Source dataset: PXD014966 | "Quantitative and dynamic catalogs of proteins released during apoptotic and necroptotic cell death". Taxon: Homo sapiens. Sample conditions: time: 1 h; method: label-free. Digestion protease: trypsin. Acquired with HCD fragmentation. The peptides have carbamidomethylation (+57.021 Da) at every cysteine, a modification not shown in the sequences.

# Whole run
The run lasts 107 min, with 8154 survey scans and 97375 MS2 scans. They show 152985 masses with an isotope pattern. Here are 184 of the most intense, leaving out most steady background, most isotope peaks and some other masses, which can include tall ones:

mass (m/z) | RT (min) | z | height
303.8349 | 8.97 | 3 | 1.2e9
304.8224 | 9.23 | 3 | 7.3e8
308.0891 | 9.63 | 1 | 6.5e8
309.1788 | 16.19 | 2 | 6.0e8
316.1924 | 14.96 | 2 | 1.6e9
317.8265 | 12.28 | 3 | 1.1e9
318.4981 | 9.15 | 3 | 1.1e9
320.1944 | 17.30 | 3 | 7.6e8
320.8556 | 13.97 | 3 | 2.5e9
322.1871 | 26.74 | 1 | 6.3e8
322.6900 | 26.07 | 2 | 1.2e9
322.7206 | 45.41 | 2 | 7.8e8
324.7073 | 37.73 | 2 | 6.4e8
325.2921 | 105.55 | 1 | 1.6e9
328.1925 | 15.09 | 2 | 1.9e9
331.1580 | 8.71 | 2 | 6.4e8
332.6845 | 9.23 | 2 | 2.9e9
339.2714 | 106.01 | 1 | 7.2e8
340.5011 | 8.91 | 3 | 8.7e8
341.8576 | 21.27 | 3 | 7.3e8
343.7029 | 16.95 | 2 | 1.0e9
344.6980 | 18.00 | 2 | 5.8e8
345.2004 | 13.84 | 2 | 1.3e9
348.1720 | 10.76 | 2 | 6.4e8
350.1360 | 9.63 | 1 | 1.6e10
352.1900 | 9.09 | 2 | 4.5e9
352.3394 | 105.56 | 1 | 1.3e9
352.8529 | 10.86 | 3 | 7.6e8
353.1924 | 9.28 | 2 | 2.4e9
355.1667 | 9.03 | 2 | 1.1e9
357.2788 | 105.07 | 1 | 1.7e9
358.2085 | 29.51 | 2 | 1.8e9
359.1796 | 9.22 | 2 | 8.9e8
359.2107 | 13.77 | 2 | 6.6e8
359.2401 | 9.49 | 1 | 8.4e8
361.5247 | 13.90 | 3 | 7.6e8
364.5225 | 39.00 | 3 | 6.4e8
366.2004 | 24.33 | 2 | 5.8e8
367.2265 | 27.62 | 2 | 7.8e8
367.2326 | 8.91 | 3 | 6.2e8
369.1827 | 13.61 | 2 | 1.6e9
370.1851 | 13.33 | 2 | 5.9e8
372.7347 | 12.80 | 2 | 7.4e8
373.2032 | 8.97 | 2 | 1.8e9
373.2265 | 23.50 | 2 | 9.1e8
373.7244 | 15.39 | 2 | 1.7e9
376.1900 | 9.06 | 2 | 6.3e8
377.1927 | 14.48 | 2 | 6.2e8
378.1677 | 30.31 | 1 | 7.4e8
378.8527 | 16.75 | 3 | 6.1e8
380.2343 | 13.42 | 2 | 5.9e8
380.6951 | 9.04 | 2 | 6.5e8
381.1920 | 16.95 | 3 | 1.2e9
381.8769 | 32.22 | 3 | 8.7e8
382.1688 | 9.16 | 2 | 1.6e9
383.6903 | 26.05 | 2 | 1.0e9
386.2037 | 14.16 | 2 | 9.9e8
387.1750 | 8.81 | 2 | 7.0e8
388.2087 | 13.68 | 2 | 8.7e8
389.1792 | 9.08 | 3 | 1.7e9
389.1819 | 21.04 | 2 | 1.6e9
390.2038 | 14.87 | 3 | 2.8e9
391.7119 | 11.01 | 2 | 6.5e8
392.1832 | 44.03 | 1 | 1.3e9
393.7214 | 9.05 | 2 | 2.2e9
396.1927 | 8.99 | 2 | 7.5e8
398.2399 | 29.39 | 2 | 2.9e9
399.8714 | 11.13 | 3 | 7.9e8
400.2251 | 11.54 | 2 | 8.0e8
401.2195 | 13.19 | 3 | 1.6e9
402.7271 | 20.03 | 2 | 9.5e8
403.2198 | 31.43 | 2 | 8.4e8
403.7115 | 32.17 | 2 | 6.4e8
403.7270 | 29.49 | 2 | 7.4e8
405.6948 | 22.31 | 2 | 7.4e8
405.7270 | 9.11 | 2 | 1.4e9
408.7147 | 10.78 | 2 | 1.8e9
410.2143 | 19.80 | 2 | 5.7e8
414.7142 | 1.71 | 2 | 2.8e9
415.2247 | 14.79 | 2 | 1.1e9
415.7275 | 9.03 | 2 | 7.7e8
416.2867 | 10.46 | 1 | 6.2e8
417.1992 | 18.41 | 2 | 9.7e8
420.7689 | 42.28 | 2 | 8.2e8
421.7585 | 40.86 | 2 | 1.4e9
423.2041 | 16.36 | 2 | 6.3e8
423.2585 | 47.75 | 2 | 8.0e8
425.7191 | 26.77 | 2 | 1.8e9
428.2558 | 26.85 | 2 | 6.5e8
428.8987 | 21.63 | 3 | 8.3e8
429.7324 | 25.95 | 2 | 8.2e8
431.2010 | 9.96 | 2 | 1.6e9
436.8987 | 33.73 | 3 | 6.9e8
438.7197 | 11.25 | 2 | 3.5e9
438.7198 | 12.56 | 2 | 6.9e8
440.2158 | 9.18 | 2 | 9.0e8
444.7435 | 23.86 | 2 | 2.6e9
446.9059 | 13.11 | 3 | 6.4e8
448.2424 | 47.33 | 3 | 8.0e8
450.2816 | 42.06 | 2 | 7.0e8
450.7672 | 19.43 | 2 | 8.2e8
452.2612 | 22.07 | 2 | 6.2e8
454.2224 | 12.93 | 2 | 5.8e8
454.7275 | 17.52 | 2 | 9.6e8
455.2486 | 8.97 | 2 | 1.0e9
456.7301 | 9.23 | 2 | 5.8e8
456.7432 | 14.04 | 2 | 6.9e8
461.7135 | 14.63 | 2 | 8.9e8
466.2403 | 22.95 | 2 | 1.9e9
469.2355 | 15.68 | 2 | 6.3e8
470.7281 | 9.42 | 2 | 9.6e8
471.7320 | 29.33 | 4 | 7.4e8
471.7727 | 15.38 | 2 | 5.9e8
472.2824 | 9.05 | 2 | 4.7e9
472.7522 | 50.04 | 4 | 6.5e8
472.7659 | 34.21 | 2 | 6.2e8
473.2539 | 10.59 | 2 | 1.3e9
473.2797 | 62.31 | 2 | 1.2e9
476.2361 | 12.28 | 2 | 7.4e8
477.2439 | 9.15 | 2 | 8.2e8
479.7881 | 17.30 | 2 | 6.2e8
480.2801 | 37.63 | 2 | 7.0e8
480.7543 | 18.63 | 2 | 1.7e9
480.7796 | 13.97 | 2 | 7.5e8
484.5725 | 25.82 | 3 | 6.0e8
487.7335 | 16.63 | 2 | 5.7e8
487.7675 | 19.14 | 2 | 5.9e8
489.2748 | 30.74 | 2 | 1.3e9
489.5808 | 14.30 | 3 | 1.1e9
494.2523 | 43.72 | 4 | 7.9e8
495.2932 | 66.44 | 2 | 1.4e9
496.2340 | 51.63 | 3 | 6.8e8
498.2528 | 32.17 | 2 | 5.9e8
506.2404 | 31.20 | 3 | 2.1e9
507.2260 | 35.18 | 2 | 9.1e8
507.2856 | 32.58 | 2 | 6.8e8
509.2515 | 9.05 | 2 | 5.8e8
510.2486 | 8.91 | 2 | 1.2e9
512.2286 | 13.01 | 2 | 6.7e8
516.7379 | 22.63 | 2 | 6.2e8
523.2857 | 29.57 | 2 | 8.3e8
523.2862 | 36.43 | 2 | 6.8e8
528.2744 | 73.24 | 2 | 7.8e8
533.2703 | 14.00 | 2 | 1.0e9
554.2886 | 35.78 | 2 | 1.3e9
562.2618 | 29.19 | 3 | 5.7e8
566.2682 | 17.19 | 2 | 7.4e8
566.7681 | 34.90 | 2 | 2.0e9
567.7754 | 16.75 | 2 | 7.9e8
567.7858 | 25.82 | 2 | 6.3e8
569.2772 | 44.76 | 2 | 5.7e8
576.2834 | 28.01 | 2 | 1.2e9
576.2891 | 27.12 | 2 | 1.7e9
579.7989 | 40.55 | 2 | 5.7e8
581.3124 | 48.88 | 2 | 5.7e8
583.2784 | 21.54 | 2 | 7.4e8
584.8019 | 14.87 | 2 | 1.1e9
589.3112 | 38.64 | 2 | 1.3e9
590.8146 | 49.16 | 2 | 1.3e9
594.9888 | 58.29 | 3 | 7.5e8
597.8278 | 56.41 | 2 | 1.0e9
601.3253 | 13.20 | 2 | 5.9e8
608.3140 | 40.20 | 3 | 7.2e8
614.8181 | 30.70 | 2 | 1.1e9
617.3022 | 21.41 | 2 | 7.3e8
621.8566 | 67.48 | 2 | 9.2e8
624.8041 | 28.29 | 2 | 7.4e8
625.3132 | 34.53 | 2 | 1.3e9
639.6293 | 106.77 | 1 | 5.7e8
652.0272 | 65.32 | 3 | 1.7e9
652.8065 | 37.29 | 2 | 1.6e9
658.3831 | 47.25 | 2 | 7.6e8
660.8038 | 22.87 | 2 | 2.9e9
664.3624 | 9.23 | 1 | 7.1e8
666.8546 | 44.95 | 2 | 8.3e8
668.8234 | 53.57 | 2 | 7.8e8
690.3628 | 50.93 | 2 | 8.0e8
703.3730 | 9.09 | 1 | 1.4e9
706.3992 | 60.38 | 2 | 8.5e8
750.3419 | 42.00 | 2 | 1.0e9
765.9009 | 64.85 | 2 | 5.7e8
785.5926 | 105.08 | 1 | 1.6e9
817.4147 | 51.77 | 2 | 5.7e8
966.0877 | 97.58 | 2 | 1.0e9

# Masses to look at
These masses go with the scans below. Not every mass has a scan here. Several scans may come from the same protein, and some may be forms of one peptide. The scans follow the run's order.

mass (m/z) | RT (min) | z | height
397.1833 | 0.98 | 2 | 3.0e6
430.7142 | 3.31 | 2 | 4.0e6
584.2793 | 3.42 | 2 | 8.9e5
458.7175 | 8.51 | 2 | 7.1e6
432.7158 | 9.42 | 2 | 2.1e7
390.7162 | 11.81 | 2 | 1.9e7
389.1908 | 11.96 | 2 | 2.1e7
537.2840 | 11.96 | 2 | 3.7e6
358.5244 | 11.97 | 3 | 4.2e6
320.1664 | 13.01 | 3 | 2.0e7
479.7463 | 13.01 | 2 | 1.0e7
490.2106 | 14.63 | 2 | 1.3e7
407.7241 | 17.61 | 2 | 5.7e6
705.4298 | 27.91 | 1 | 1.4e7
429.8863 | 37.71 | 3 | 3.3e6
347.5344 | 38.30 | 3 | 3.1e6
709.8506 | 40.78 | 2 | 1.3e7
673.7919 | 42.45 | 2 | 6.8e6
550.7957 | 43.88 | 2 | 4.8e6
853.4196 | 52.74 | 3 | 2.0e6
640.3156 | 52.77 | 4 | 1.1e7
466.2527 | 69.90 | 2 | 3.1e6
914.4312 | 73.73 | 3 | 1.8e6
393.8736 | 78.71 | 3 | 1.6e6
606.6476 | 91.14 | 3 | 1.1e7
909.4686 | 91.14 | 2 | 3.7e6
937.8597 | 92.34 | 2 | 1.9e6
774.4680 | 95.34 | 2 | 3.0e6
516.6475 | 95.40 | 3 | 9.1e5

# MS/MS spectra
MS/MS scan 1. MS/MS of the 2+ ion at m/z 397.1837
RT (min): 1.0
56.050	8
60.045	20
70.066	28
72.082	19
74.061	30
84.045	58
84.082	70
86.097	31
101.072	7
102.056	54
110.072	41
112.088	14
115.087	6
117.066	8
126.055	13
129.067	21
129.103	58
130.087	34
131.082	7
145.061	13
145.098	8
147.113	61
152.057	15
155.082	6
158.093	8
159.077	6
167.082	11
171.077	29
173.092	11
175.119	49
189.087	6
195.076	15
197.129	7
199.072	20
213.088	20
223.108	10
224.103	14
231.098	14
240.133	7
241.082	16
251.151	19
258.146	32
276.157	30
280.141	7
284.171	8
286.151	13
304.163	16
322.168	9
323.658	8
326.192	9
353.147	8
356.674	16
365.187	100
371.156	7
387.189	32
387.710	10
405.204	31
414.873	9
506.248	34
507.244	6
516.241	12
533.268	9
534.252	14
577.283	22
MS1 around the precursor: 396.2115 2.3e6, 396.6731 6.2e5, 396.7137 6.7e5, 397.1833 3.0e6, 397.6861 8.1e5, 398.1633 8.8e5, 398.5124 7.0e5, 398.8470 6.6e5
ID: ESATEEK
Conf.: 99%
Ions assigned:
| m/z | ion |
|---|---|
| 60.045 | imm S |
| 74.061 | imm T |
| 84.045 | imm E-H2O |
| 84.082 | imm K-NH3 |
| 102.056 | a1 |
| 129.103 | y1-H2O |
| 130.087 | y1-NH3 |
| 147.113 | y1 |
| 189.087 | a2 |
| 199.072 | b2-H2O |
| 258.146 | y2-H2O |
| 276.157 | y2 |
| 280.141 | y5-H2O^2 |
| 323.658 | y6-H2O^2 |
| 371.156 | b4-H2O |
| 387.189 | y3-H2O |
| 405.204 | y3 |
| 506.248 | y4 |
| 577.283 | y5 |

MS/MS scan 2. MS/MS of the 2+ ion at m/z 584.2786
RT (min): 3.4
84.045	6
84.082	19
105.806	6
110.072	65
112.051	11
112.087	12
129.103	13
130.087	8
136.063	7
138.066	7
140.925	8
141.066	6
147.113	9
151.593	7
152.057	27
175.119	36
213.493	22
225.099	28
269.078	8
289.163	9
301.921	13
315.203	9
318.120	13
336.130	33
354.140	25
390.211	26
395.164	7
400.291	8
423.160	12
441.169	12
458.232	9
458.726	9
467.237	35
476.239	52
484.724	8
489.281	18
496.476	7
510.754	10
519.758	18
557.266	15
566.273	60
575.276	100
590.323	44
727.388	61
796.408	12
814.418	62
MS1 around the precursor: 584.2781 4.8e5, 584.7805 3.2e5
ID: ESHSHTVTNR
Conf.: 99%
Ions assigned:
| m/z | ion |
|---|---|
| 84.045 | imm E-H2O |
| 110.072 | imm H |
| 112.087 | imm R-NH3 |
| 175.119 | y1 |
| 225.099 | int(SH) |
| 289.163 | y2 |
| 336.130 | b3-H2O |
| 354.140 | b3 |
| 390.211 | y3 |
| 423.160 | b4-H2O |
| 441.169 | b4 |
| 467.237 | y8-H2O^2 |
| 476.239 | y8^2 |
| 489.281 | y4 |
| 510.754 | y9-H2O^2 |
| 519.758 | y9^2 |
| 575.276 | precursor-H2O^2 |
| 590.323 | y5 |
| 727.388 | y6 |
| 796.408 | y7-H2O |
| 814.418 | y7 |

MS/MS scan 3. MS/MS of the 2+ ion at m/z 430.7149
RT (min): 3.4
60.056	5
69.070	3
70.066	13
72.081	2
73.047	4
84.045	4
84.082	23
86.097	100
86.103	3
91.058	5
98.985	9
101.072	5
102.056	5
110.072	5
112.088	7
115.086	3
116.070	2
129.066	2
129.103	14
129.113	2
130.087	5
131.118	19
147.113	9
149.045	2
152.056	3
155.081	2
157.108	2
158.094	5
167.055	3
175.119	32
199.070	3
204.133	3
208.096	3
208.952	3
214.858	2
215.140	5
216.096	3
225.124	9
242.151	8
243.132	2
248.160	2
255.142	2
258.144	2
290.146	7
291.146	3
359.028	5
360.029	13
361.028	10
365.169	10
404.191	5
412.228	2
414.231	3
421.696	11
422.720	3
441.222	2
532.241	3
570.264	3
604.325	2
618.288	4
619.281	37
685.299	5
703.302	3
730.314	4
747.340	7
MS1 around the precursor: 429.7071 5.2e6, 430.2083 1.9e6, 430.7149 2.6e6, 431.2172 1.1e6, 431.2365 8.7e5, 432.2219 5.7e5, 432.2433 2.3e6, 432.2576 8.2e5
ID: IQSQNDR
Conf.: 99%
Ions assigned:
| m/z | ion |
|---|---|
| 84.045 | imm Q-NH3 |
| 86.097 | imm L/I |
| 101.072 | imm Q |
| 112.088 | imm R-NH3 |
| 129.113 | imm R |
| 157.108 | y1-H2O |
| 158.094 | y1-NH3 |
| 175.119 | y1 |
| 216.096 | int(QS) |
| 225.124 | b2-NH3 |
| 242.151 | b2 |
| 290.146 | y2 |
| 365.169 | y6-H2O^2 |
| 404.191 | y3 |
| 619.281 | y5 |
| 730.314 | y6-NH3 |
| 747.340 | y6 |

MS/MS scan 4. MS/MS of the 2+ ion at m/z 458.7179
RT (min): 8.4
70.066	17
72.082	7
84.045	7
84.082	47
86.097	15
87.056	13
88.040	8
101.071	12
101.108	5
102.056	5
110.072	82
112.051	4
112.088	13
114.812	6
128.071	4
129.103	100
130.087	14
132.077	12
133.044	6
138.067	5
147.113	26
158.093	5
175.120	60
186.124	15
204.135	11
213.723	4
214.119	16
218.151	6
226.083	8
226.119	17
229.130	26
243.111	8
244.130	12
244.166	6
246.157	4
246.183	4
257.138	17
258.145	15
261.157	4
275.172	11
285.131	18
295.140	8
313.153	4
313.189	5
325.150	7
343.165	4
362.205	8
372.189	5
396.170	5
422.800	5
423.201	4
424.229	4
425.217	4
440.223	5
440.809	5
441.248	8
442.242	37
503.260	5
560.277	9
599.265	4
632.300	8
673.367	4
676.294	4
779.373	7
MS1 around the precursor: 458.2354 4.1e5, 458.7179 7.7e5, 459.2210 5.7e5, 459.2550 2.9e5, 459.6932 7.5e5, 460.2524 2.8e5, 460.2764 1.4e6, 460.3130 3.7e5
ID: HFEANNGK
Conf.: 99%
Ions assigned:
| m/z | ion |
|---|---|
| 84.045 | imm E-H2O |
| 84.082 | imm K-NH3 |
| 87.056 | imm N |
| 101.108 | imm K |
| 102.056 | imm E |
| 110.072 | imm H |
| 129.103 | y1-H2O |
| 130.087 | y1-NH3 |
| 147.113 | y1 |
| 186.124 | y2-H2O |
| 204.135 | y2 |
| 243.111 | b4^2 |
| 257.138 | a2 |
| 285.131 | b2 |
| 396.170 | b3-H2O |
| 503.260 | y5 |
| 599.265 | b5 |
| 632.300 | y6 |
| 779.373 | y7 |

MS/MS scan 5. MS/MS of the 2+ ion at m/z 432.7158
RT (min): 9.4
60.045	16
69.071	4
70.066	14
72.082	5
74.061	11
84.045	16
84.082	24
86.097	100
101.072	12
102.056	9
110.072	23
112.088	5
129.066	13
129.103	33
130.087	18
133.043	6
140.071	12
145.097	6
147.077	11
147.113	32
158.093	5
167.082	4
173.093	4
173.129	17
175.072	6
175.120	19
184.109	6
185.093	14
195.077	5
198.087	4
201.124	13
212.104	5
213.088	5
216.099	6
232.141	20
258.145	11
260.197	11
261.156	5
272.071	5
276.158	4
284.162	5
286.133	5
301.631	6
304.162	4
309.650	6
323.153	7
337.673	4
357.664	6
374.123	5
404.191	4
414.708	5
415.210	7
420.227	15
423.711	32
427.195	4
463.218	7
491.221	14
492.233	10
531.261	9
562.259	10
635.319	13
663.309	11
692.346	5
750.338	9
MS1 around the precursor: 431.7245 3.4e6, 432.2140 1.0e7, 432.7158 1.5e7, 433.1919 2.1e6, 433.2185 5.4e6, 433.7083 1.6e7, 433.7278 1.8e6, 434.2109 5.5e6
ID: QTSQCLK
Conf.: 98%
Ions assigned:
| m/z | ion |
|---|---|
| 60.045 | imm S |
| 74.061 | imm T |
| 84.045 | imm Q-NH3 |
| 84.082 | imm K-NH3 |
| 86.097 | imm L/I |
| 101.072 | a1 |
| 129.103 | y1-H2O |
| 130.087 | y1-NH3 |
| 133.043 | imm C(cam) |
| 147.113 | y1 |
| 212.104 | b2-H2O |
| 213.088 | b2-NH3 |
| 260.197 | y2 |
| 309.650 | y5-NH3^2 |
| 420.227 | y3 |
| 423.711 | precursor-H2O^2 |
| 427.195 | b4-H2O |
| 531.261 | y4-NH3 |
| 635.319 | y5 |

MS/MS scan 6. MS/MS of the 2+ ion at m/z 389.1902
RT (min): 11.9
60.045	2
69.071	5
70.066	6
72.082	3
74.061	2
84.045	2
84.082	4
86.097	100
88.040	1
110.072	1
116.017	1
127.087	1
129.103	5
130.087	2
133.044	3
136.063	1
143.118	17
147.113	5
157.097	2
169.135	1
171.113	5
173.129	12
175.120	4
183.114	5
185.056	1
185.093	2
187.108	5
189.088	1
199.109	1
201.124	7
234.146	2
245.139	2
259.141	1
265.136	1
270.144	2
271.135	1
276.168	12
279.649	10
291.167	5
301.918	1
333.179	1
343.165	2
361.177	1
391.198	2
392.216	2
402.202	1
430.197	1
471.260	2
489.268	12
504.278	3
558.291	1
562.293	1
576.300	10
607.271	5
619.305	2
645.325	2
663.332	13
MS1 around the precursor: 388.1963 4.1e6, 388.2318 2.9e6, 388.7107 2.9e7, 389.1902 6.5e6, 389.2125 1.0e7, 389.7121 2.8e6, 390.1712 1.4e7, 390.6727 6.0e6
ID: GLSEDTR
Conf.: 60%
Competing matches: NSSGDIGK 20%
Another sequence also explains some of the peaks.
Ions assigned, assuming the first:
| m/z | ion |
|---|---|
| 60.045 | imm S |
| 74.061 | imm T |
| 84.045 | imm E-H2O |
| 86.097 | imm L/I |
| 88.040 | imm D |
| 143.118 | a2 |
| 171.113 | b2 |
| 173.129 | int(LS-CO) |
| 175.120 | y1 |
| 183.114 | int(LS-H2O) |
| 201.124 | int(LS) |
| 259.141 | y2-NH3 |
| 276.168 | y2 |
| 391.198 | y3 |
| 607.271 | y5 |

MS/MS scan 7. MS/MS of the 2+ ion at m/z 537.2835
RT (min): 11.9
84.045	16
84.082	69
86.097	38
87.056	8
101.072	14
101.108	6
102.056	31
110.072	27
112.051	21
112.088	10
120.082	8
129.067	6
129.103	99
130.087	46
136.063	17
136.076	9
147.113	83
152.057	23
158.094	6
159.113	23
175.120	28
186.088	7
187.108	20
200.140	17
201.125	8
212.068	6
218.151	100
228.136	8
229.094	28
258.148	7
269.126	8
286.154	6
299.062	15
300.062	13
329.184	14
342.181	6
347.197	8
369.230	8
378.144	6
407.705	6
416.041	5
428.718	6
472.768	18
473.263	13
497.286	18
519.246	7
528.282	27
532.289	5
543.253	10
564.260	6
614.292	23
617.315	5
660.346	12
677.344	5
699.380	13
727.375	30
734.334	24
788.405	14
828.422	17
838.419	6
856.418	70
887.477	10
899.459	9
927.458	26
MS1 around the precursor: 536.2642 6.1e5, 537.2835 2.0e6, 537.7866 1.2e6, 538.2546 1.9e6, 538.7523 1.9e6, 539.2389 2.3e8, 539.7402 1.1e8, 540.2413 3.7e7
ID: ERQEALEAK
Conf.: 99%
Ions assigned:
| m/z | ion |
|---|---|
| 84.045 | imm E-H2O |
| 84.082 | imm K-NH3 |
| 86.097 | imm L/I |
| 101.072 | imm Q |
| 101.108 | imm K |
| 102.056 | a1 |
| 112.088 | imm R-NH3 |
| 129.103 | y1-H2O |
| 130.087 | y1-NH3 |
| 147.113 | y1 |
| 200.140 | y2-H2O |
| 201.125 | y2-NH3 |
| 218.151 | y2 |
| 269.126 | b2-NH3 |
| 286.154 | b2 |
| 329.184 | y3-H2O |
| 347.197 | y3 |
| 428.718 | b7^2 |
| 472.768 | y8^2 |
| 528.282 | precursor-H2O^2 |
| 543.253 | b4 |
| 614.292 | b5 |
| 699.380 | a6 |
| 727.375 | b6 |
| 828.422 | a7 |
| 838.419 | b7-H2O |
| 856.418 | b7 |
| 899.459 | a8 |
| 927.458 | b8 |

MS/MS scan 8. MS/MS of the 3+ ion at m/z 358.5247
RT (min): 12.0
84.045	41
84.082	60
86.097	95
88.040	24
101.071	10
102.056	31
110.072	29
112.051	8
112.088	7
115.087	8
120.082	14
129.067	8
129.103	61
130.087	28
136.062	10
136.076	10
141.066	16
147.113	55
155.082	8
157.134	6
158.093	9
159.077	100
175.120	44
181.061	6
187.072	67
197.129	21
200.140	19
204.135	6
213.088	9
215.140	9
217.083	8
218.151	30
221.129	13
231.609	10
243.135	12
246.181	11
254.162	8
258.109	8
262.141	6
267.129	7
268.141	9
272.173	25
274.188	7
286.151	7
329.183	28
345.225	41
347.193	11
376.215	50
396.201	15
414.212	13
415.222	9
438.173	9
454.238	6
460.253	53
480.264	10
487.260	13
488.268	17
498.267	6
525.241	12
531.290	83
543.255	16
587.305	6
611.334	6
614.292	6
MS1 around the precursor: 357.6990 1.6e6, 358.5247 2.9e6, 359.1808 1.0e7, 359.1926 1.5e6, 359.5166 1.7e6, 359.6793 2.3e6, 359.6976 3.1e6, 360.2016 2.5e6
Same neutral mass as scan 7, at another charge and at about the same time. Shared peaks include that scan's b2, b4, b5, y1, y2 and y3.
ID: ERQEALEAK
Conf.: 99%
Ions assigned:
| m/z | ion |
|---|---|
| 84.045 | imm E-H2O |
| 84.082 | imm K-NH3 |
| 86.097 | imm L/I |
| 101.071 | imm Q |
| 102.056 | a1 |
| 112.088 | imm R-NH3 |
| 129.103 | y1-H2O |
| 130.087 | y1-NH3 |
| 147.113 | y1 |
| 200.140 | y2-H2O |
| 218.151 | y2 |
| 268.141 | b2-H2O |
| 286.151 | b2 |
| 329.183 | y3-H2O |
| 347.193 | y3 |
| 396.201 | b3-H2O |
| 414.212 | b3 |
| 525.241 | b4-H2O |
| 543.255 | b4 |
| 614.292 | b5 |

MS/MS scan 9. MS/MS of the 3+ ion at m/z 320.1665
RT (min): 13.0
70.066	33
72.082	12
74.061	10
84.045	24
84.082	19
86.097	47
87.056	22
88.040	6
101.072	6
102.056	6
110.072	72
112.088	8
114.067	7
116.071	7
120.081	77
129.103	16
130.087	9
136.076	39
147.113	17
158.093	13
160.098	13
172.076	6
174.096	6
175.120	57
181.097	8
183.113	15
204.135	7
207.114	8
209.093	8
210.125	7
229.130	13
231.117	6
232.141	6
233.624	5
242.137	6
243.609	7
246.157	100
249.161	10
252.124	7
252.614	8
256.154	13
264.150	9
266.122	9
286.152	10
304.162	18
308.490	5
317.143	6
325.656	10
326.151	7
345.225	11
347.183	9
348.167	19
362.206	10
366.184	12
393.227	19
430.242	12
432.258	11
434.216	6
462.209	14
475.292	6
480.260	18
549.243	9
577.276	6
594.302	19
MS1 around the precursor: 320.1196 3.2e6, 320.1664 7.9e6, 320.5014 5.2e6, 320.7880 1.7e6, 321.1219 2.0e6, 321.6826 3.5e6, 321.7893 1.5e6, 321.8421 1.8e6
ID: QVHNSFAR
Conf.: 99%
Ions assigned:
| m/z | ion |
|---|---|
| 72.082 | imm V |
| 84.045 | imm Q-NH3 |
| 87.056 | imm N |
| 101.072 | a1 |
| 110.072 | imm H |
| 112.088 | imm R-NH3 |
| 120.081 | imm F |
| 158.093 | y1-NH3 |
| 174.096 | b3-H2O^2 |
| 175.120 | y1 |
| 210.125 | b2-H2O |
| 229.130 | y2-NH3 |
| 231.117 | b4-H2O^2 |
| 246.157 | y2 |
| 347.183 | b3-H2O |
| 348.167 | b3-NH3 |
| 366.184 | y6^2 |
| 393.227 | y3 |
| 462.209 | b4-NH3 |
| 480.260 | y4 |
| 549.243 | b5-NH3 |
| 577.276 | y5-NH3 |
| 594.302 | y5 |

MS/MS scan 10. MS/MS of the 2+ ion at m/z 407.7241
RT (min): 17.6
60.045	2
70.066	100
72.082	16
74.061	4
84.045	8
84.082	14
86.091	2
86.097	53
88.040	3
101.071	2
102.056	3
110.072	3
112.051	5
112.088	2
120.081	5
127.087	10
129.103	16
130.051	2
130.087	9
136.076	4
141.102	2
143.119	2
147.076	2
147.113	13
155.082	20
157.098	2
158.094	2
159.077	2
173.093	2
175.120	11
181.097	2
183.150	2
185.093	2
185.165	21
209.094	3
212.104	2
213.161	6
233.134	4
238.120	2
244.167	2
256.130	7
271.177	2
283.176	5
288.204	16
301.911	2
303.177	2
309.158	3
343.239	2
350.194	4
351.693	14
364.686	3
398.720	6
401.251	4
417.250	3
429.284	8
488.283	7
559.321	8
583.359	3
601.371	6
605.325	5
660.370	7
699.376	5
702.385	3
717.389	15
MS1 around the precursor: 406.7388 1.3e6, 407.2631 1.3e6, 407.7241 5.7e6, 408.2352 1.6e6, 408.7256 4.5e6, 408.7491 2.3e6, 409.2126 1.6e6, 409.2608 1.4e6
ID: PGTAAELR
Conf.: 99%
Ions assigned:
| m/z | ion |
|---|---|
| 70.066 | imm P |
| 74.061 | imm T |
| 84.045 | imm E-H2O |
| 86.097 | imm L/I |
| 102.056 | imm E |
| 112.088 | imm R-NH3 |
| 127.087 | a2 |
| 155.082 | b2 |
| 158.094 | y1-NH3 |
| 159.077 | int(GT) |
| 173.093 | int(TA) |
| 175.120 | y1 |
| 238.120 | b3-H2O |
| 256.130 | b3 |
| 271.177 | y2-NH3 |
| 288.204 | y2 |
| 309.158 | b4-H2O |
| 350.194 | y7-H2O^2 |
| 398.720 | precursor-H2O^2 |
| 417.250 | y3 |
| 488.283 | y4 |
| 559.321 | y5 |
| 660.370 | y6 |
| 699.376 | y7-H2O |
| 717.389 | y7 |

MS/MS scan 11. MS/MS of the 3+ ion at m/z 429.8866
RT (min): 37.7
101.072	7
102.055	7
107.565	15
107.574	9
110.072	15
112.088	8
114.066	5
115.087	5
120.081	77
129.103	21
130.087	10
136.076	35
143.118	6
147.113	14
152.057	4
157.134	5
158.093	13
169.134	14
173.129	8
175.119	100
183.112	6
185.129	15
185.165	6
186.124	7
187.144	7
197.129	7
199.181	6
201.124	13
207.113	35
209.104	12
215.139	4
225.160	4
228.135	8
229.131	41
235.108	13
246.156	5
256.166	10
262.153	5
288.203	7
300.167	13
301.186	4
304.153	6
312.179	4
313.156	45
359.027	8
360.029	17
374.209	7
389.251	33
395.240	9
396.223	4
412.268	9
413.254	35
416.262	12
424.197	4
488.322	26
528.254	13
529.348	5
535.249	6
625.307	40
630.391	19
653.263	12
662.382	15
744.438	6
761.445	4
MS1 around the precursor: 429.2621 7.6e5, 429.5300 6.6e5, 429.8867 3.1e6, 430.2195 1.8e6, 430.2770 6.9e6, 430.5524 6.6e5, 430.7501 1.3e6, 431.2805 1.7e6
ID: AHNTNDFVTLR
Conf.: 99%
Ions assigned:
| m/z | ion |
|---|---|
| 110.072 | imm H |
| 112.088 | imm R-NH3 |
| 120.081 | imm F |
| 158.093 | y1-NH3 |
| 175.119 | y1 |
| 186.124 | y3-H2O^2 |
| 209.104 | b2 |
| 288.203 | y2 |
| 389.251 | y3 |
| 424.197 | b4 |
| 488.322 | y4 |
| 653.263 | b6 |

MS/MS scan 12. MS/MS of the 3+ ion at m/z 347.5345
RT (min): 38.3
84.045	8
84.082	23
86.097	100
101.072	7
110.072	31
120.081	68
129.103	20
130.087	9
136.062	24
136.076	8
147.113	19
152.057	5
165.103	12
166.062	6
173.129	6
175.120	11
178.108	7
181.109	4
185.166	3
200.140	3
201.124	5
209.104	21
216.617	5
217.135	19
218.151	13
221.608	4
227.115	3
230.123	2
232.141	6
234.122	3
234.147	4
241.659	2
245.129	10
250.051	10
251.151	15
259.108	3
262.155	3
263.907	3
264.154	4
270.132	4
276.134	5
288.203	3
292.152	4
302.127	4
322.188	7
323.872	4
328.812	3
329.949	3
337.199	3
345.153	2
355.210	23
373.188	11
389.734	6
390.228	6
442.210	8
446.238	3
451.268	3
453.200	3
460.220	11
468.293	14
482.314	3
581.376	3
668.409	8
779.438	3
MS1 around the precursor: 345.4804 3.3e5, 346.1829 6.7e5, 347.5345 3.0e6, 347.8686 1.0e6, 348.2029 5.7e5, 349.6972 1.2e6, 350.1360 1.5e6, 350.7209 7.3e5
ID: PFQSIIHAK
Conf.: 99%
Ions assigned:
| m/z | ion |
|---|---|
| 84.045 | imm Q-NH3 |
| 84.082 | imm K-NH3 |
| 86.097 | imm L/I |
| 101.072 | imm Q |
| 110.072 | imm H |
| 120.081 | imm F |
| 129.103 | y1-H2O |
| 130.087 | y1-NH3 |
| 147.113 | y1 |
| 178.108 | y3^2 |
| 181.109 | int(HA-CO) |
| 200.140 | y2-H2O |
| 201.124 | y2-NH3 |
| 209.104 | int(HA) |
| 217.135 | a2 |
| 218.151 | y2 |
| 227.115 | b2-H2O |
| 245.129 | b2 |
| 251.151 | int(IH) |
| 276.134 | int(FQ) |
| 322.188 | int(IHA) |
| 337.199 | y3-H2O |
| 355.210 | y3 |
| 373.188 | b3 |
| 389.734 | y7-H2O^2 |
| 390.228 | y7-NH3^2 |
| 442.210 | b4-H2O |
| 451.268 | y4-NH3 |
| 460.220 | b4 |
| 468.293 | y4 |
| 581.376 | y5 |
| 668.409 | y6 |
| 779.438 | y7-NH3 |

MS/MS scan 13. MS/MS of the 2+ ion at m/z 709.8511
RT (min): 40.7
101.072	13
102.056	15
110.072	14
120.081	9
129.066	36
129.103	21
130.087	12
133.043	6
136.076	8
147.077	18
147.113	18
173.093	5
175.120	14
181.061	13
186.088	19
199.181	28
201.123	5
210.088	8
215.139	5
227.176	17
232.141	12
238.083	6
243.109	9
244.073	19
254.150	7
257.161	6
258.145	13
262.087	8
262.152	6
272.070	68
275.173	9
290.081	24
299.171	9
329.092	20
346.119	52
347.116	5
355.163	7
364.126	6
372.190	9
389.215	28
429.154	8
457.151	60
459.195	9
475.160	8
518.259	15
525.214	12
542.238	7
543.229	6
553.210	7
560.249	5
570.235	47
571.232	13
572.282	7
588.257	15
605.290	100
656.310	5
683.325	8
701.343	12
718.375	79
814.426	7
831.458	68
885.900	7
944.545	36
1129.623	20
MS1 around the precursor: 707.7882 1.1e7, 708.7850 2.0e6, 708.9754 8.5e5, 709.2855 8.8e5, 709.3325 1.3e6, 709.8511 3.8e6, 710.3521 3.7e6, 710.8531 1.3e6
ID: ECGQLLISENQK
Conf.: 99%
Ions assigned:
| m/z | ion |
|---|---|
| 101.072 | imm Q |
| 102.056 | a1 |
| 129.103 | y1-H2O |
| 130.087 | y1-NH3 |
| 133.043 | imm C(cam) |
| 147.113 | y1 |
| 186.088 | int(GQ) |
| 199.181 | int(LL-CO) |
| 201.123 | int(IS) |
| 227.176 | int(LL) |
| 243.109 | int(NQ) |
| 257.161 | y2-H2O |
| 258.145 | y2-NH3 |
| 262.087 | a2 |
| 272.070 | b2-H2O |
| 275.173 | y2 |
| 290.081 | b2 |
| 299.171 | int(GQL) |
| 329.092 | b3-H2O |
| 346.119 | int(CGQ) |
| 372.190 | y3-NH3 |
| 389.215 | y3 |
| 457.151 | b4-H2O |
| 475.160 | b4 |
| 518.259 | y4 |
| 570.235 | b5-H2O |
| 605.290 | y5 |
| 683.325 | b6-H2O |
| 701.343 | precursor-NH3^2 |
| 718.375 | y6 |
| 831.458 | y7 |
| 944.545 | y8 |
| 1129.623 | y10 |

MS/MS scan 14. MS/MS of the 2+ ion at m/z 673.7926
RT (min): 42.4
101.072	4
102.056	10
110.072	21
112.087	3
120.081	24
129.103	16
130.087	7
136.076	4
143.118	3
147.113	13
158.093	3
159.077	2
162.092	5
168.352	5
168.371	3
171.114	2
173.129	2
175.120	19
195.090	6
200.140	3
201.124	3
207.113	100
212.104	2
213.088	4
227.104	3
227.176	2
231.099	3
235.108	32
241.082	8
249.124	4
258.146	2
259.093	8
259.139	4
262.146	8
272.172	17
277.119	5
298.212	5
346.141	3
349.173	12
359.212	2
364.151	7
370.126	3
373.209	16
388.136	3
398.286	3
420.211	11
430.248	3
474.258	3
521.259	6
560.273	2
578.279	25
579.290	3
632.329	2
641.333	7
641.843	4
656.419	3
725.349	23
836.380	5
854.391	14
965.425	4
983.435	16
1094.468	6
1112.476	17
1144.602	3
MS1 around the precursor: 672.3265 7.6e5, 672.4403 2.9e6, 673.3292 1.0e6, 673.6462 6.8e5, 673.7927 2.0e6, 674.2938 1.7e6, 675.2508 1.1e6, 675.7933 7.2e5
ID: SFEEEFGTASDK
Conf.: 99%
Ions assigned:
| m/z | ion |
|---|---|
| 102.056 | imm E |
| 120.081 | imm F |
| 129.103 | y1-H2O |
| 130.087 | y1-NH3 |
| 147.113 | y1 |
| 159.077 | int(GT) |
| 207.113 | a2 |
| 231.099 | int(EE-CO) |
| 235.108 | b2 |
| 241.082 | int(EE-H2O) |
| 249.124 | int(FE-CO) |
| 259.093 | int(EE) |
| 277.119 | int(FE) |
| 346.141 | b3-H2O |
| 349.173 | y3 |
| 364.151 | b3 |
| 370.126 | int(EEE-H2O) |
| 388.136 | int(EEE) |
| 420.211 | y4 |
| 521.259 | y5 |
| 560.273 | y6-H2O |
| 578.279 | y6 |
| 725.349 | y7 |
| 836.380 | y8-H2O |
| 854.391 | y8 |
| 965.425 | y9-H2O |
| 983.435 | y9 |
| 1094.468 | y10-H2O |
| 1112.476 | y10 |

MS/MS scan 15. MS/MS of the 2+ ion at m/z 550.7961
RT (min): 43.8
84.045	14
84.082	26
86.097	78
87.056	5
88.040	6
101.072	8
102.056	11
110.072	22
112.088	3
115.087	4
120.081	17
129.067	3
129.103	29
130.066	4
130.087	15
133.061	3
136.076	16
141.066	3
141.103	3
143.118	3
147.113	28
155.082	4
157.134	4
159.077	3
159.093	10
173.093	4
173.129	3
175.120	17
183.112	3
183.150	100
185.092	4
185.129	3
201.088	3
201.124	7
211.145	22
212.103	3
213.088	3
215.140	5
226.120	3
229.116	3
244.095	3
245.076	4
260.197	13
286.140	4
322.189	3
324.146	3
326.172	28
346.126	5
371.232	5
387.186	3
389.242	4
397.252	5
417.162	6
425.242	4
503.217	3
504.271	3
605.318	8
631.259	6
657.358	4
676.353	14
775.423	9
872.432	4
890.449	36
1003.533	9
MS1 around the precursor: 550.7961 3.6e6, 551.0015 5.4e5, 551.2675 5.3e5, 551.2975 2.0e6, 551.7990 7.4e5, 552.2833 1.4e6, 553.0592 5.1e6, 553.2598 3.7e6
ID: PIDVATDEIK
Conf.: 99%
Ions assigned:
| m/z | ion |
|---|---|
| 84.045 | imm E-H2O |
| 84.082 | imm K-NH3 |
| 86.097 | imm L/I |
| 88.040 | imm D |
| 102.056 | imm E |
| 129.103 | y1-H2O |
| 130.087 | y1-NH3 |
| 147.113 | y1 |
| 155.082 | int(AT-H2O) |
| 173.093 | int(AT) |
| 183.150 | a2 |
| 211.145 | b2 |
| 245.076 | int(DE) |
| 260.197 | y2 |
| 286.140 | int(DVA) |
| 326.172 | b3 |
| 346.126 | int(TDE) |
| 371.232 | y3-H2O |
| 387.186 | int(DVAT) |
| 389.242 | y3 |
| 417.162 | int(ATDE) |
| 425.242 | b4 |
| 504.271 | y4 |
| 605.318 | y5 |
| 676.353 | y6 |
| 775.423 | y7 |
| 872.432 | y8-H2O |
| 890.449 | y8 |
| 1003.533 | y9 |

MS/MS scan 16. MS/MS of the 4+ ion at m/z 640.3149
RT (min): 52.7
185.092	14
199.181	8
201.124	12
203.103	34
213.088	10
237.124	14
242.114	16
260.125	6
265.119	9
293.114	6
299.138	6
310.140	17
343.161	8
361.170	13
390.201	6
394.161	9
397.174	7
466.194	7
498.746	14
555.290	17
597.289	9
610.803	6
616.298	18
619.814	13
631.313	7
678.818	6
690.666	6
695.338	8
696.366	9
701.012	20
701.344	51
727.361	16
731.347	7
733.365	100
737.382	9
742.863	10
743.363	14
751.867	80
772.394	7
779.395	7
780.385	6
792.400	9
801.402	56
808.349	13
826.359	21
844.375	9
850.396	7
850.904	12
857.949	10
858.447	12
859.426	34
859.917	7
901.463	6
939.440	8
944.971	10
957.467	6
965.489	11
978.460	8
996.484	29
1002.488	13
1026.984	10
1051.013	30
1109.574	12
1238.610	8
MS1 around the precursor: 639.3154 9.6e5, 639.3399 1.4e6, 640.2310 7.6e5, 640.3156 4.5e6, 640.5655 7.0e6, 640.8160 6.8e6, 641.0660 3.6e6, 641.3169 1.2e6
ID: TTGTPPDSSLVTYELHSRPEQDK
Conf.: 99%
Ions assigned:
| m/z | ion |
|---|---|
| 185.092 | b2-H2O |
| 201.124 | int(SL) |
| 203.103 | b2 |
| 213.088 | int(PD) |
| 237.124 | int(TY-CO) |
| 242.114 | b3-H2O |
| 260.125 | b3 |
| 265.119 | int(TY) |
| 293.114 | int(YE) |
| 310.140 | int(PPD) |
| 343.161 | b4-H2O |
| 361.170 | b4 |
| 390.201 | y3 |
| 394.161 | int(TYE) |
| 397.174 | int(PPDS) |
| 498.746 | y8^2 |
| 555.290 | y9^2 |
| 597.289 | int(PPDSSL) |
| 610.803 | y10-H2O^2 |
| 616.298 | y5 |
| 619.814 | y10^2 |
| 701.012 | y18^3 |
| 701.344 | y11^2 |
| 733.365 | y19^3 |
| 742.863 | y12-H2O^2 |
| 743.363 | y12-NH3^2 |
| 751.867 | y12^2 |
| 772.394 | y6 |
| 792.400 | y13-H2O^2 |
| 801.402 | y13^2 |
| 826.359 | b9-H2O |
| 844.375 | b9 |
| 850.396 | b16^2 |
| 850.904 | b16^2 iso1 |
| 857.949 | y14^2 |
| 858.447 | y14^2 iso1 |
| 859.426 | y7 |
| 901.463 | y15^2 |
| 939.440 | b10-H2O |
| 944.971 | y16^2 |
| 957.467 | b10 |
| 978.460 | y8-H2O |
| 996.484 | y8 |
| 1002.488 | y17^2 |
| 1051.013 | y18^2 |
| 1109.574 | y9 |
| 1238.610 | y10 |

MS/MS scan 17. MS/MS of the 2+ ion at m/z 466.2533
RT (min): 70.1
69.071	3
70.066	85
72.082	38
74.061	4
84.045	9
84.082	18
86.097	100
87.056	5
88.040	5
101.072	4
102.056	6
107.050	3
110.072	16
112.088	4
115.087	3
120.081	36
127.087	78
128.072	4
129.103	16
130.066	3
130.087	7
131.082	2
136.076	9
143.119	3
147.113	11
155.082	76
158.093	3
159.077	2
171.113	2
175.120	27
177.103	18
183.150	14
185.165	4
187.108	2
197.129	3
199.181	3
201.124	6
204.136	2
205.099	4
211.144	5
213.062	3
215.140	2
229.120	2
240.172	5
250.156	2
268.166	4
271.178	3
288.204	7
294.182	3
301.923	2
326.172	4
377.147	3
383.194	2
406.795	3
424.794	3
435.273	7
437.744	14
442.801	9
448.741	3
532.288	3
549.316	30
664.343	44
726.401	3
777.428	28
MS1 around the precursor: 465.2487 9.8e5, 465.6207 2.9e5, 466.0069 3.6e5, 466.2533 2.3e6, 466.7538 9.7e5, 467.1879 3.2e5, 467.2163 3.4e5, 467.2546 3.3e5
ID: GPLDNFLR
Conf.: 99%
Ions assigned:
| m/z | ion |
|---|---|
| 70.066 | imm P |
| 86.097 | imm L/I |
| 87.056 | imm N |
| 88.040 | imm D |
| 112.088 | imm R-NH3 |
| 120.081 | imm F |
| 127.087 | a2 |
| 155.082 | b2 |
| 158.093 | y1-NH3 |
| 175.120 | y1 |
| 183.150 | int(PL-CO) |
| 201.124 | int(LD-CO) |
| 211.144 | int(PL) |
| 229.120 | int(LD) |
| 240.172 | a3 |
| 250.156 | b3-H2O |
| 268.166 | b3 |
| 271.178 | y2-NH3 |
| 288.204 | y2 |
| 326.172 | int(PLD) |
| 377.147 | int(DNF) |
| 383.194 | b4 |
| 435.273 | y3 |
| 437.744 | y7^2 |
| 532.288 | y4-NH3 |
| 549.316 | y4 |
| 664.343 | y5 |
| 777.428 | y6 |

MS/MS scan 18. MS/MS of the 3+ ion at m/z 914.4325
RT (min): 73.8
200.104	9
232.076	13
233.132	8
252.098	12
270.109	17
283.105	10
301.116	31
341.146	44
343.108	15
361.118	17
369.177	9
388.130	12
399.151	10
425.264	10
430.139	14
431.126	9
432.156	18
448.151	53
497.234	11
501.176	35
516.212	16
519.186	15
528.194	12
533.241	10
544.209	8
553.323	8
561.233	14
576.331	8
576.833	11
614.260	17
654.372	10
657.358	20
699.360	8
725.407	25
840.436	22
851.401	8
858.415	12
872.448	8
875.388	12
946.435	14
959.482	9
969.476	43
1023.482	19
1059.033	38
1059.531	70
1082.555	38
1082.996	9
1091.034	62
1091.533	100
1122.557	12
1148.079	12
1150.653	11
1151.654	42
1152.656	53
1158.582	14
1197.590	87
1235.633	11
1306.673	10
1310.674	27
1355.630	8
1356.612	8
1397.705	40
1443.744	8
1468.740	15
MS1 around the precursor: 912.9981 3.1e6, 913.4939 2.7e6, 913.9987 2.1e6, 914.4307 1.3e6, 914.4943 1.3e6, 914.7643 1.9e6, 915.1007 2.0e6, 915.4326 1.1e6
ID: DGQM(+15.99)LPGEDEPLHALVTANTM(+15.99)ENVK
Conf.: 90%
Ions assigned:
| m/z | ion |
|---|---|
| 283.105 | b3-H2O |
| 301.116 | b3 |
| 369.177 | y6^2 |
| 399.151 | int(PGED) |
| 430.139 | b4-H2O |
| 431.126 | b4-NH3 |
| 448.151 | b4 |
| 528.194 | int(PGEDE) |
| 533.241 | a5 |
| 544.209 | b5-NH3 |
| 561.233 | b5 |
| 851.401 | y7 |
| 959.482 | y9-CH4SO |
| 1023.482 | y9 |
| 1059.033 | y20-CH4SO^2 |
| 1059.531 | y20-CH4SO^2 iso1 |
| 1091.034 | y20^2 |
| 1091.533 | y20^2 iso1 |
| 1122.557 | y10 |
| 1235.633 | y11 |
| 1306.673 | y12 |
| 1443.744 | y13 |

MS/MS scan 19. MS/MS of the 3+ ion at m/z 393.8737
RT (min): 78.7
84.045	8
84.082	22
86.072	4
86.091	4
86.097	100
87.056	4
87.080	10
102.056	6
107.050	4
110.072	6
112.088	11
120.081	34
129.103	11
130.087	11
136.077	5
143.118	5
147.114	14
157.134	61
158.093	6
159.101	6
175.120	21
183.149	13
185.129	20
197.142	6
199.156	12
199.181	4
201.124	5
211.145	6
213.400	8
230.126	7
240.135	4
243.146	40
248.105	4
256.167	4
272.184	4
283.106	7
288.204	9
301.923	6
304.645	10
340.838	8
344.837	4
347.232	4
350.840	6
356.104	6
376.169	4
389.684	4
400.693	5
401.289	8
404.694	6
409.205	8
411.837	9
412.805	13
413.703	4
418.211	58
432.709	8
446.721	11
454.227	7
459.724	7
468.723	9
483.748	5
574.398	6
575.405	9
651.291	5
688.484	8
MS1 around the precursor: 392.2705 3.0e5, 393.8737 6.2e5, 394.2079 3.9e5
ID: no reliable match

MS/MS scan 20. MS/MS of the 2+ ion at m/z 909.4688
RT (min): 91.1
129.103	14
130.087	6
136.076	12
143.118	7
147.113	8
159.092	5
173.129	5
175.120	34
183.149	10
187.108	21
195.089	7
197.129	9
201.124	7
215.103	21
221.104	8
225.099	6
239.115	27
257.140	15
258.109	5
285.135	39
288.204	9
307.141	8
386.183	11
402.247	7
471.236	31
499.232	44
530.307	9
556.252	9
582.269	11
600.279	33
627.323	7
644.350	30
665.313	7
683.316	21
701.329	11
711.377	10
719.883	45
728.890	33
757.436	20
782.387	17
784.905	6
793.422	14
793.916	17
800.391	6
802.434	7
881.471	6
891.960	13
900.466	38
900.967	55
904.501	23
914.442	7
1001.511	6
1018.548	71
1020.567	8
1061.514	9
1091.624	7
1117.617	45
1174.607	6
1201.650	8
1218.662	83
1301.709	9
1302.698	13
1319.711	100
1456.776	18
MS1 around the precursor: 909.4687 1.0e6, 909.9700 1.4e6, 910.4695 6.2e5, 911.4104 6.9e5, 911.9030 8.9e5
ID: DVFHTTVNFINQNLR
Conf.: 99%
Ions assigned:
| m/z | ion |
|---|---|
| 173.129 | int(TV-CO) |
| 175.120 | y1 |
| 187.108 | a2 |
| 201.124 | int(TV) |
| 215.103 | b2 |
| 221.104 | int(HT-H2O) |
| 239.115 | int(HT) |
| 257.140 | int(FH-CO) |
| 285.135 | int(FH) |
| 288.204 | y2 |
| 386.183 | int(FHT) |
| 402.247 | y3 |
| 471.236 | a4 |
| 499.232 | b4 |
| 530.307 | y4 |
| 582.269 | b5-H2O |
| 600.279 | b5 |
| 627.323 | y5-NH3 |
| 644.350 | y5 |
| 683.316 | b6-H2O |
| 701.329 | b6 |
| 719.883 | y12-H2O^2 |
| 728.890 | y12^2 |
| 757.436 | y6 |
| 782.387 | b7-H2O |
| 793.422 | y13-H2O^2 |
| 793.916 | y13-NH3^2 |
| 800.391 | b7 |
| 900.466 | precursor-H2O^2 |
| 900.967 | precursor-NH3^2 |
| 904.501 | y7 |
| 914.442 | b8 |
| 1001.511 | y8-NH3 |
| 1018.548 | y8 |
| 1061.514 | b9 |
| 1117.617 | y9 |
| 1201.650 | y10-NH3 |
| 1218.662 | y10 |
| 1301.709 | y11-H2O |
| 1302.698 | y11-NH3 |
| 1319.711 | y11 |
| 1456.776 | y12 |

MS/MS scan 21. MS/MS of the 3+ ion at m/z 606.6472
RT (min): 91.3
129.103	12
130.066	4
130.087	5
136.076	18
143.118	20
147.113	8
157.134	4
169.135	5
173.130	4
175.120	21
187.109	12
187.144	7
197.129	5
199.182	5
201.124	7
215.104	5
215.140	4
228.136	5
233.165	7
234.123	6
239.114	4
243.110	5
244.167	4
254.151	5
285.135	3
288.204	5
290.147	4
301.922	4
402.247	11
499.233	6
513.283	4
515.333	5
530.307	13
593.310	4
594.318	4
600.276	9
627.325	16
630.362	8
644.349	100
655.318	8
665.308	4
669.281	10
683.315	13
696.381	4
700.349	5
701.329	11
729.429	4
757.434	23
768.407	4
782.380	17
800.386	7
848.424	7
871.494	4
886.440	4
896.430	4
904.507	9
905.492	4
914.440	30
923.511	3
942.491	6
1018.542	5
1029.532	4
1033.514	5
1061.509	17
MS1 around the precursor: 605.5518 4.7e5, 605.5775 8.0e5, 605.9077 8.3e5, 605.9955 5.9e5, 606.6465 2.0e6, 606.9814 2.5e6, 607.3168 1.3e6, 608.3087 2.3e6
Same neutral mass as scan 20, in a different charge state and at about the same time. Shared peaks include scan 20's y1, y2, y3, y4, y5, y6, y7 and y8.
ID: DVFHTTVNFINQNLR
Conf.: 99%
Ions assigned:
| m/z | ion |
|---|---|
| 173.130 | int(TV-CO) |
| 175.120 | y1 |
| 187.109 | a2 |
| 201.124 | int(TV) |
| 215.104 | b2 |
| 228.136 | int(IN) |
| 239.114 | int(HT) |
| 243.110 | int(NQ) |
| 285.135 | int(FH) |
| 288.204 | y2 |
| 402.247 | y3 |
| 499.233 | b4 |
| 513.283 | y4-NH3 |
| 530.307 | y4 |
| 600.276 | b5 |
| 627.325 | y5-NH3 |
| 644.349 | y5 |
| 683.315 | b6-H2O |
| 701.329 | b6 |
| 757.434 | y6 |
| 782.380 | b7-H2O |
| 886.440 | a8 |
| 896.430 | b8-H2O |
| 904.507 | y7 |
| 914.440 | b8 |
| 1018.542 | y8 |
| 1033.514 | a9 |
| 1061.509 | b9 |

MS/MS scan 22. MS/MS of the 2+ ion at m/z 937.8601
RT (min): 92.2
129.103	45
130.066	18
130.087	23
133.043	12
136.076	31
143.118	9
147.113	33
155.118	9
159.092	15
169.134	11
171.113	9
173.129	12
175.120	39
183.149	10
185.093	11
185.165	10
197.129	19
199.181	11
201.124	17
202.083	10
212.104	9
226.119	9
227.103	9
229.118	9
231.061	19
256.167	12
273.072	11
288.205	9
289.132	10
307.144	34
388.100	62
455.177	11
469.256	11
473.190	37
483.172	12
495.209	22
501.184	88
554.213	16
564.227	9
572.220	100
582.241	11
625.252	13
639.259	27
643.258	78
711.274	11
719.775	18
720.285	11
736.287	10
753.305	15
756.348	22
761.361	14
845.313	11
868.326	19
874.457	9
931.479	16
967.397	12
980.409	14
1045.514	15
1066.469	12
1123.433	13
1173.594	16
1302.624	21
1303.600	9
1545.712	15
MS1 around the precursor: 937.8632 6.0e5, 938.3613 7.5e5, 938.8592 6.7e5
ID: unknown

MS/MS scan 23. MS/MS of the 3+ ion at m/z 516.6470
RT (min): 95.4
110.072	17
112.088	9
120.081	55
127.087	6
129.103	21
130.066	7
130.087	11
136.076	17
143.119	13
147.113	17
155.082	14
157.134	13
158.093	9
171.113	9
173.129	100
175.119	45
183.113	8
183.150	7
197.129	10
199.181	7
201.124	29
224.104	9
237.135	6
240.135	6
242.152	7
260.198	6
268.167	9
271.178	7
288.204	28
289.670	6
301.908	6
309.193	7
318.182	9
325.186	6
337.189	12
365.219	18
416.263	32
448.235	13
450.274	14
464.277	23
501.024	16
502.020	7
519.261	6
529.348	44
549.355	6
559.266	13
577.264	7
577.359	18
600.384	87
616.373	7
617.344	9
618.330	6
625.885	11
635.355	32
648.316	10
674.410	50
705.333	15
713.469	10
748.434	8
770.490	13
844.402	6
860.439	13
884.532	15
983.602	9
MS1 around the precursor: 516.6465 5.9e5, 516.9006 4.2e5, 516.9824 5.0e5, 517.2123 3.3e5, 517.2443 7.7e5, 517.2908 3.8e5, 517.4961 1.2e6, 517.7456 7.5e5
ID: SIPPGLVNGLALQLR
Conf.: 99%
Ions assigned:
| m/z | ion |
|---|---|
| 112.088 | imm R-NH3 |
| 127.087 | int(PG-CO) |
| 143.119 | int(GL-CO) |
| 155.082 | int(PG) |
| 158.093 | y1-NH3 |
| 171.113 | int(GL) |
| 173.129 | a2 |
| 175.119 | y1 |
| 183.113 | b2-H2O |
| 201.124 | b2 |
| 242.152 | int(LQ) |
| 268.167 | int(PGL) |
| 271.178 | y2-NH3 |
| 288.204 | y2 |
| 365.219 | int(IPPG) |
| 416.263 | y3 |
| 529.348 | y4 |
| 577.359 | y11^2 |
| 600.384 | y5 |
| 625.885 | y12^2 |
| 674.410 | y13^2 |
| 713.469 | y6 |
| 770.490 | y7 |
| 884.532 | y8 |
| 983.602 | y9 |

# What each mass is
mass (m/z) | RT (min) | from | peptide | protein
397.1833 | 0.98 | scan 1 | ESATEEK | DCTN2 (or a close relative)
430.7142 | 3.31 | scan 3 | IQSQNDR | LARS1
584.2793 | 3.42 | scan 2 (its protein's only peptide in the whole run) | ESHSHTVTNR | PIAS1 (rests on one peptide)
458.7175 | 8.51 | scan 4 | HFEANNGK | LARS1
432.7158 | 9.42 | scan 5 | QTSQCLK | LARS1
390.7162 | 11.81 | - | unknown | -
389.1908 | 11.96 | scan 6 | GLSEDTR (uncertain) | PHF6, if the peptide is right
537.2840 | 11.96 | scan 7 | ERQEALEAK | CHAF1A
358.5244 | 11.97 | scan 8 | ERQEALEAK | CHAF1A
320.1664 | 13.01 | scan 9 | QVHNSFAR | UCHL5
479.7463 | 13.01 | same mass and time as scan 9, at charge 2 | QVHNSFAR | UCHL5
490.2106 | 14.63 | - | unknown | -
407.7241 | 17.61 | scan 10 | PGTAAELR | DOCK11 (or a close relative)
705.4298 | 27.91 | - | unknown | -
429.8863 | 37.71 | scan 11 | AHNTNDFVTLR | SORL1
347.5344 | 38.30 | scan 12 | PFQSIIHAK | MAPK14
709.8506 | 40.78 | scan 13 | ECGQLLISENQK | PHF6
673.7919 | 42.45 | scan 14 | SFEEEFGTASDK | CRNKL1
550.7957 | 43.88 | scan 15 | PIDVATDEIK | DOCK11
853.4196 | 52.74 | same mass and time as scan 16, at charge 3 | TTGTPPDSSLVTYELHSRPEQDK | DCTN2
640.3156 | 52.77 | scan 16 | TTGTPPDSSLVTYELHSRPEQDK | DCTN2
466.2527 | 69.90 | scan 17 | GPLDNFLR | CHAF1A
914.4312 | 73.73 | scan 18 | DGQM(+15.99)LPGEDEPLHALVTANTM(+15.99)ENVK | SF1
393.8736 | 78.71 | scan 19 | unknown | -
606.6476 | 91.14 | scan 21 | DVFHTTVNFINQNLR | BID
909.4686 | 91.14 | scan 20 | DVFHTTVNFINQNLR | BID
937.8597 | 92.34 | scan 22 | unknown | -
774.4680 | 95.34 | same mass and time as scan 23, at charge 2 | SIPPGLVNGLALQLR | BID
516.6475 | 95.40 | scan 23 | SIPPGLVNGLALQLR | BID

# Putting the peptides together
- Scans 1 and 16: 2 peptides of Dynactin subunit 2 (DCTN2, Q13561). These scans cover residues 126-132 and 195-217 of its 401 residues. 1 of the peptides could also come from a close relative.
- Scans 3, 4 and 5: 3 peptides of Leucine--tRNA ligase, cytoplasmic (LARS1, Q9P2J5). These scans cover residues 451-457, 542-548 and 958-965 of its 1176 residues.
- Scans 7, 8 and 17: 2 peptides of Chromatin assembly factor 1 subunit A (CHAF1A, Q13111). These scans cover residues 96-103 and 410-418 of its 956 residues.
- Scans 10 and 15: 2 peptides of Dedicator of cytokinesis protein 11 (DOCK11, Q5JSL3). These scans cover residues 14-21 and 1914-1923 of its 2073 residues. 1 of the peptides could also come from a close relative.
- Scans 20, 21 and 23: 2 peptides of BH3-interacting domain death agonist (BID, P55957). These scans cover residues 100-114 and 169-183 of its 195 residues.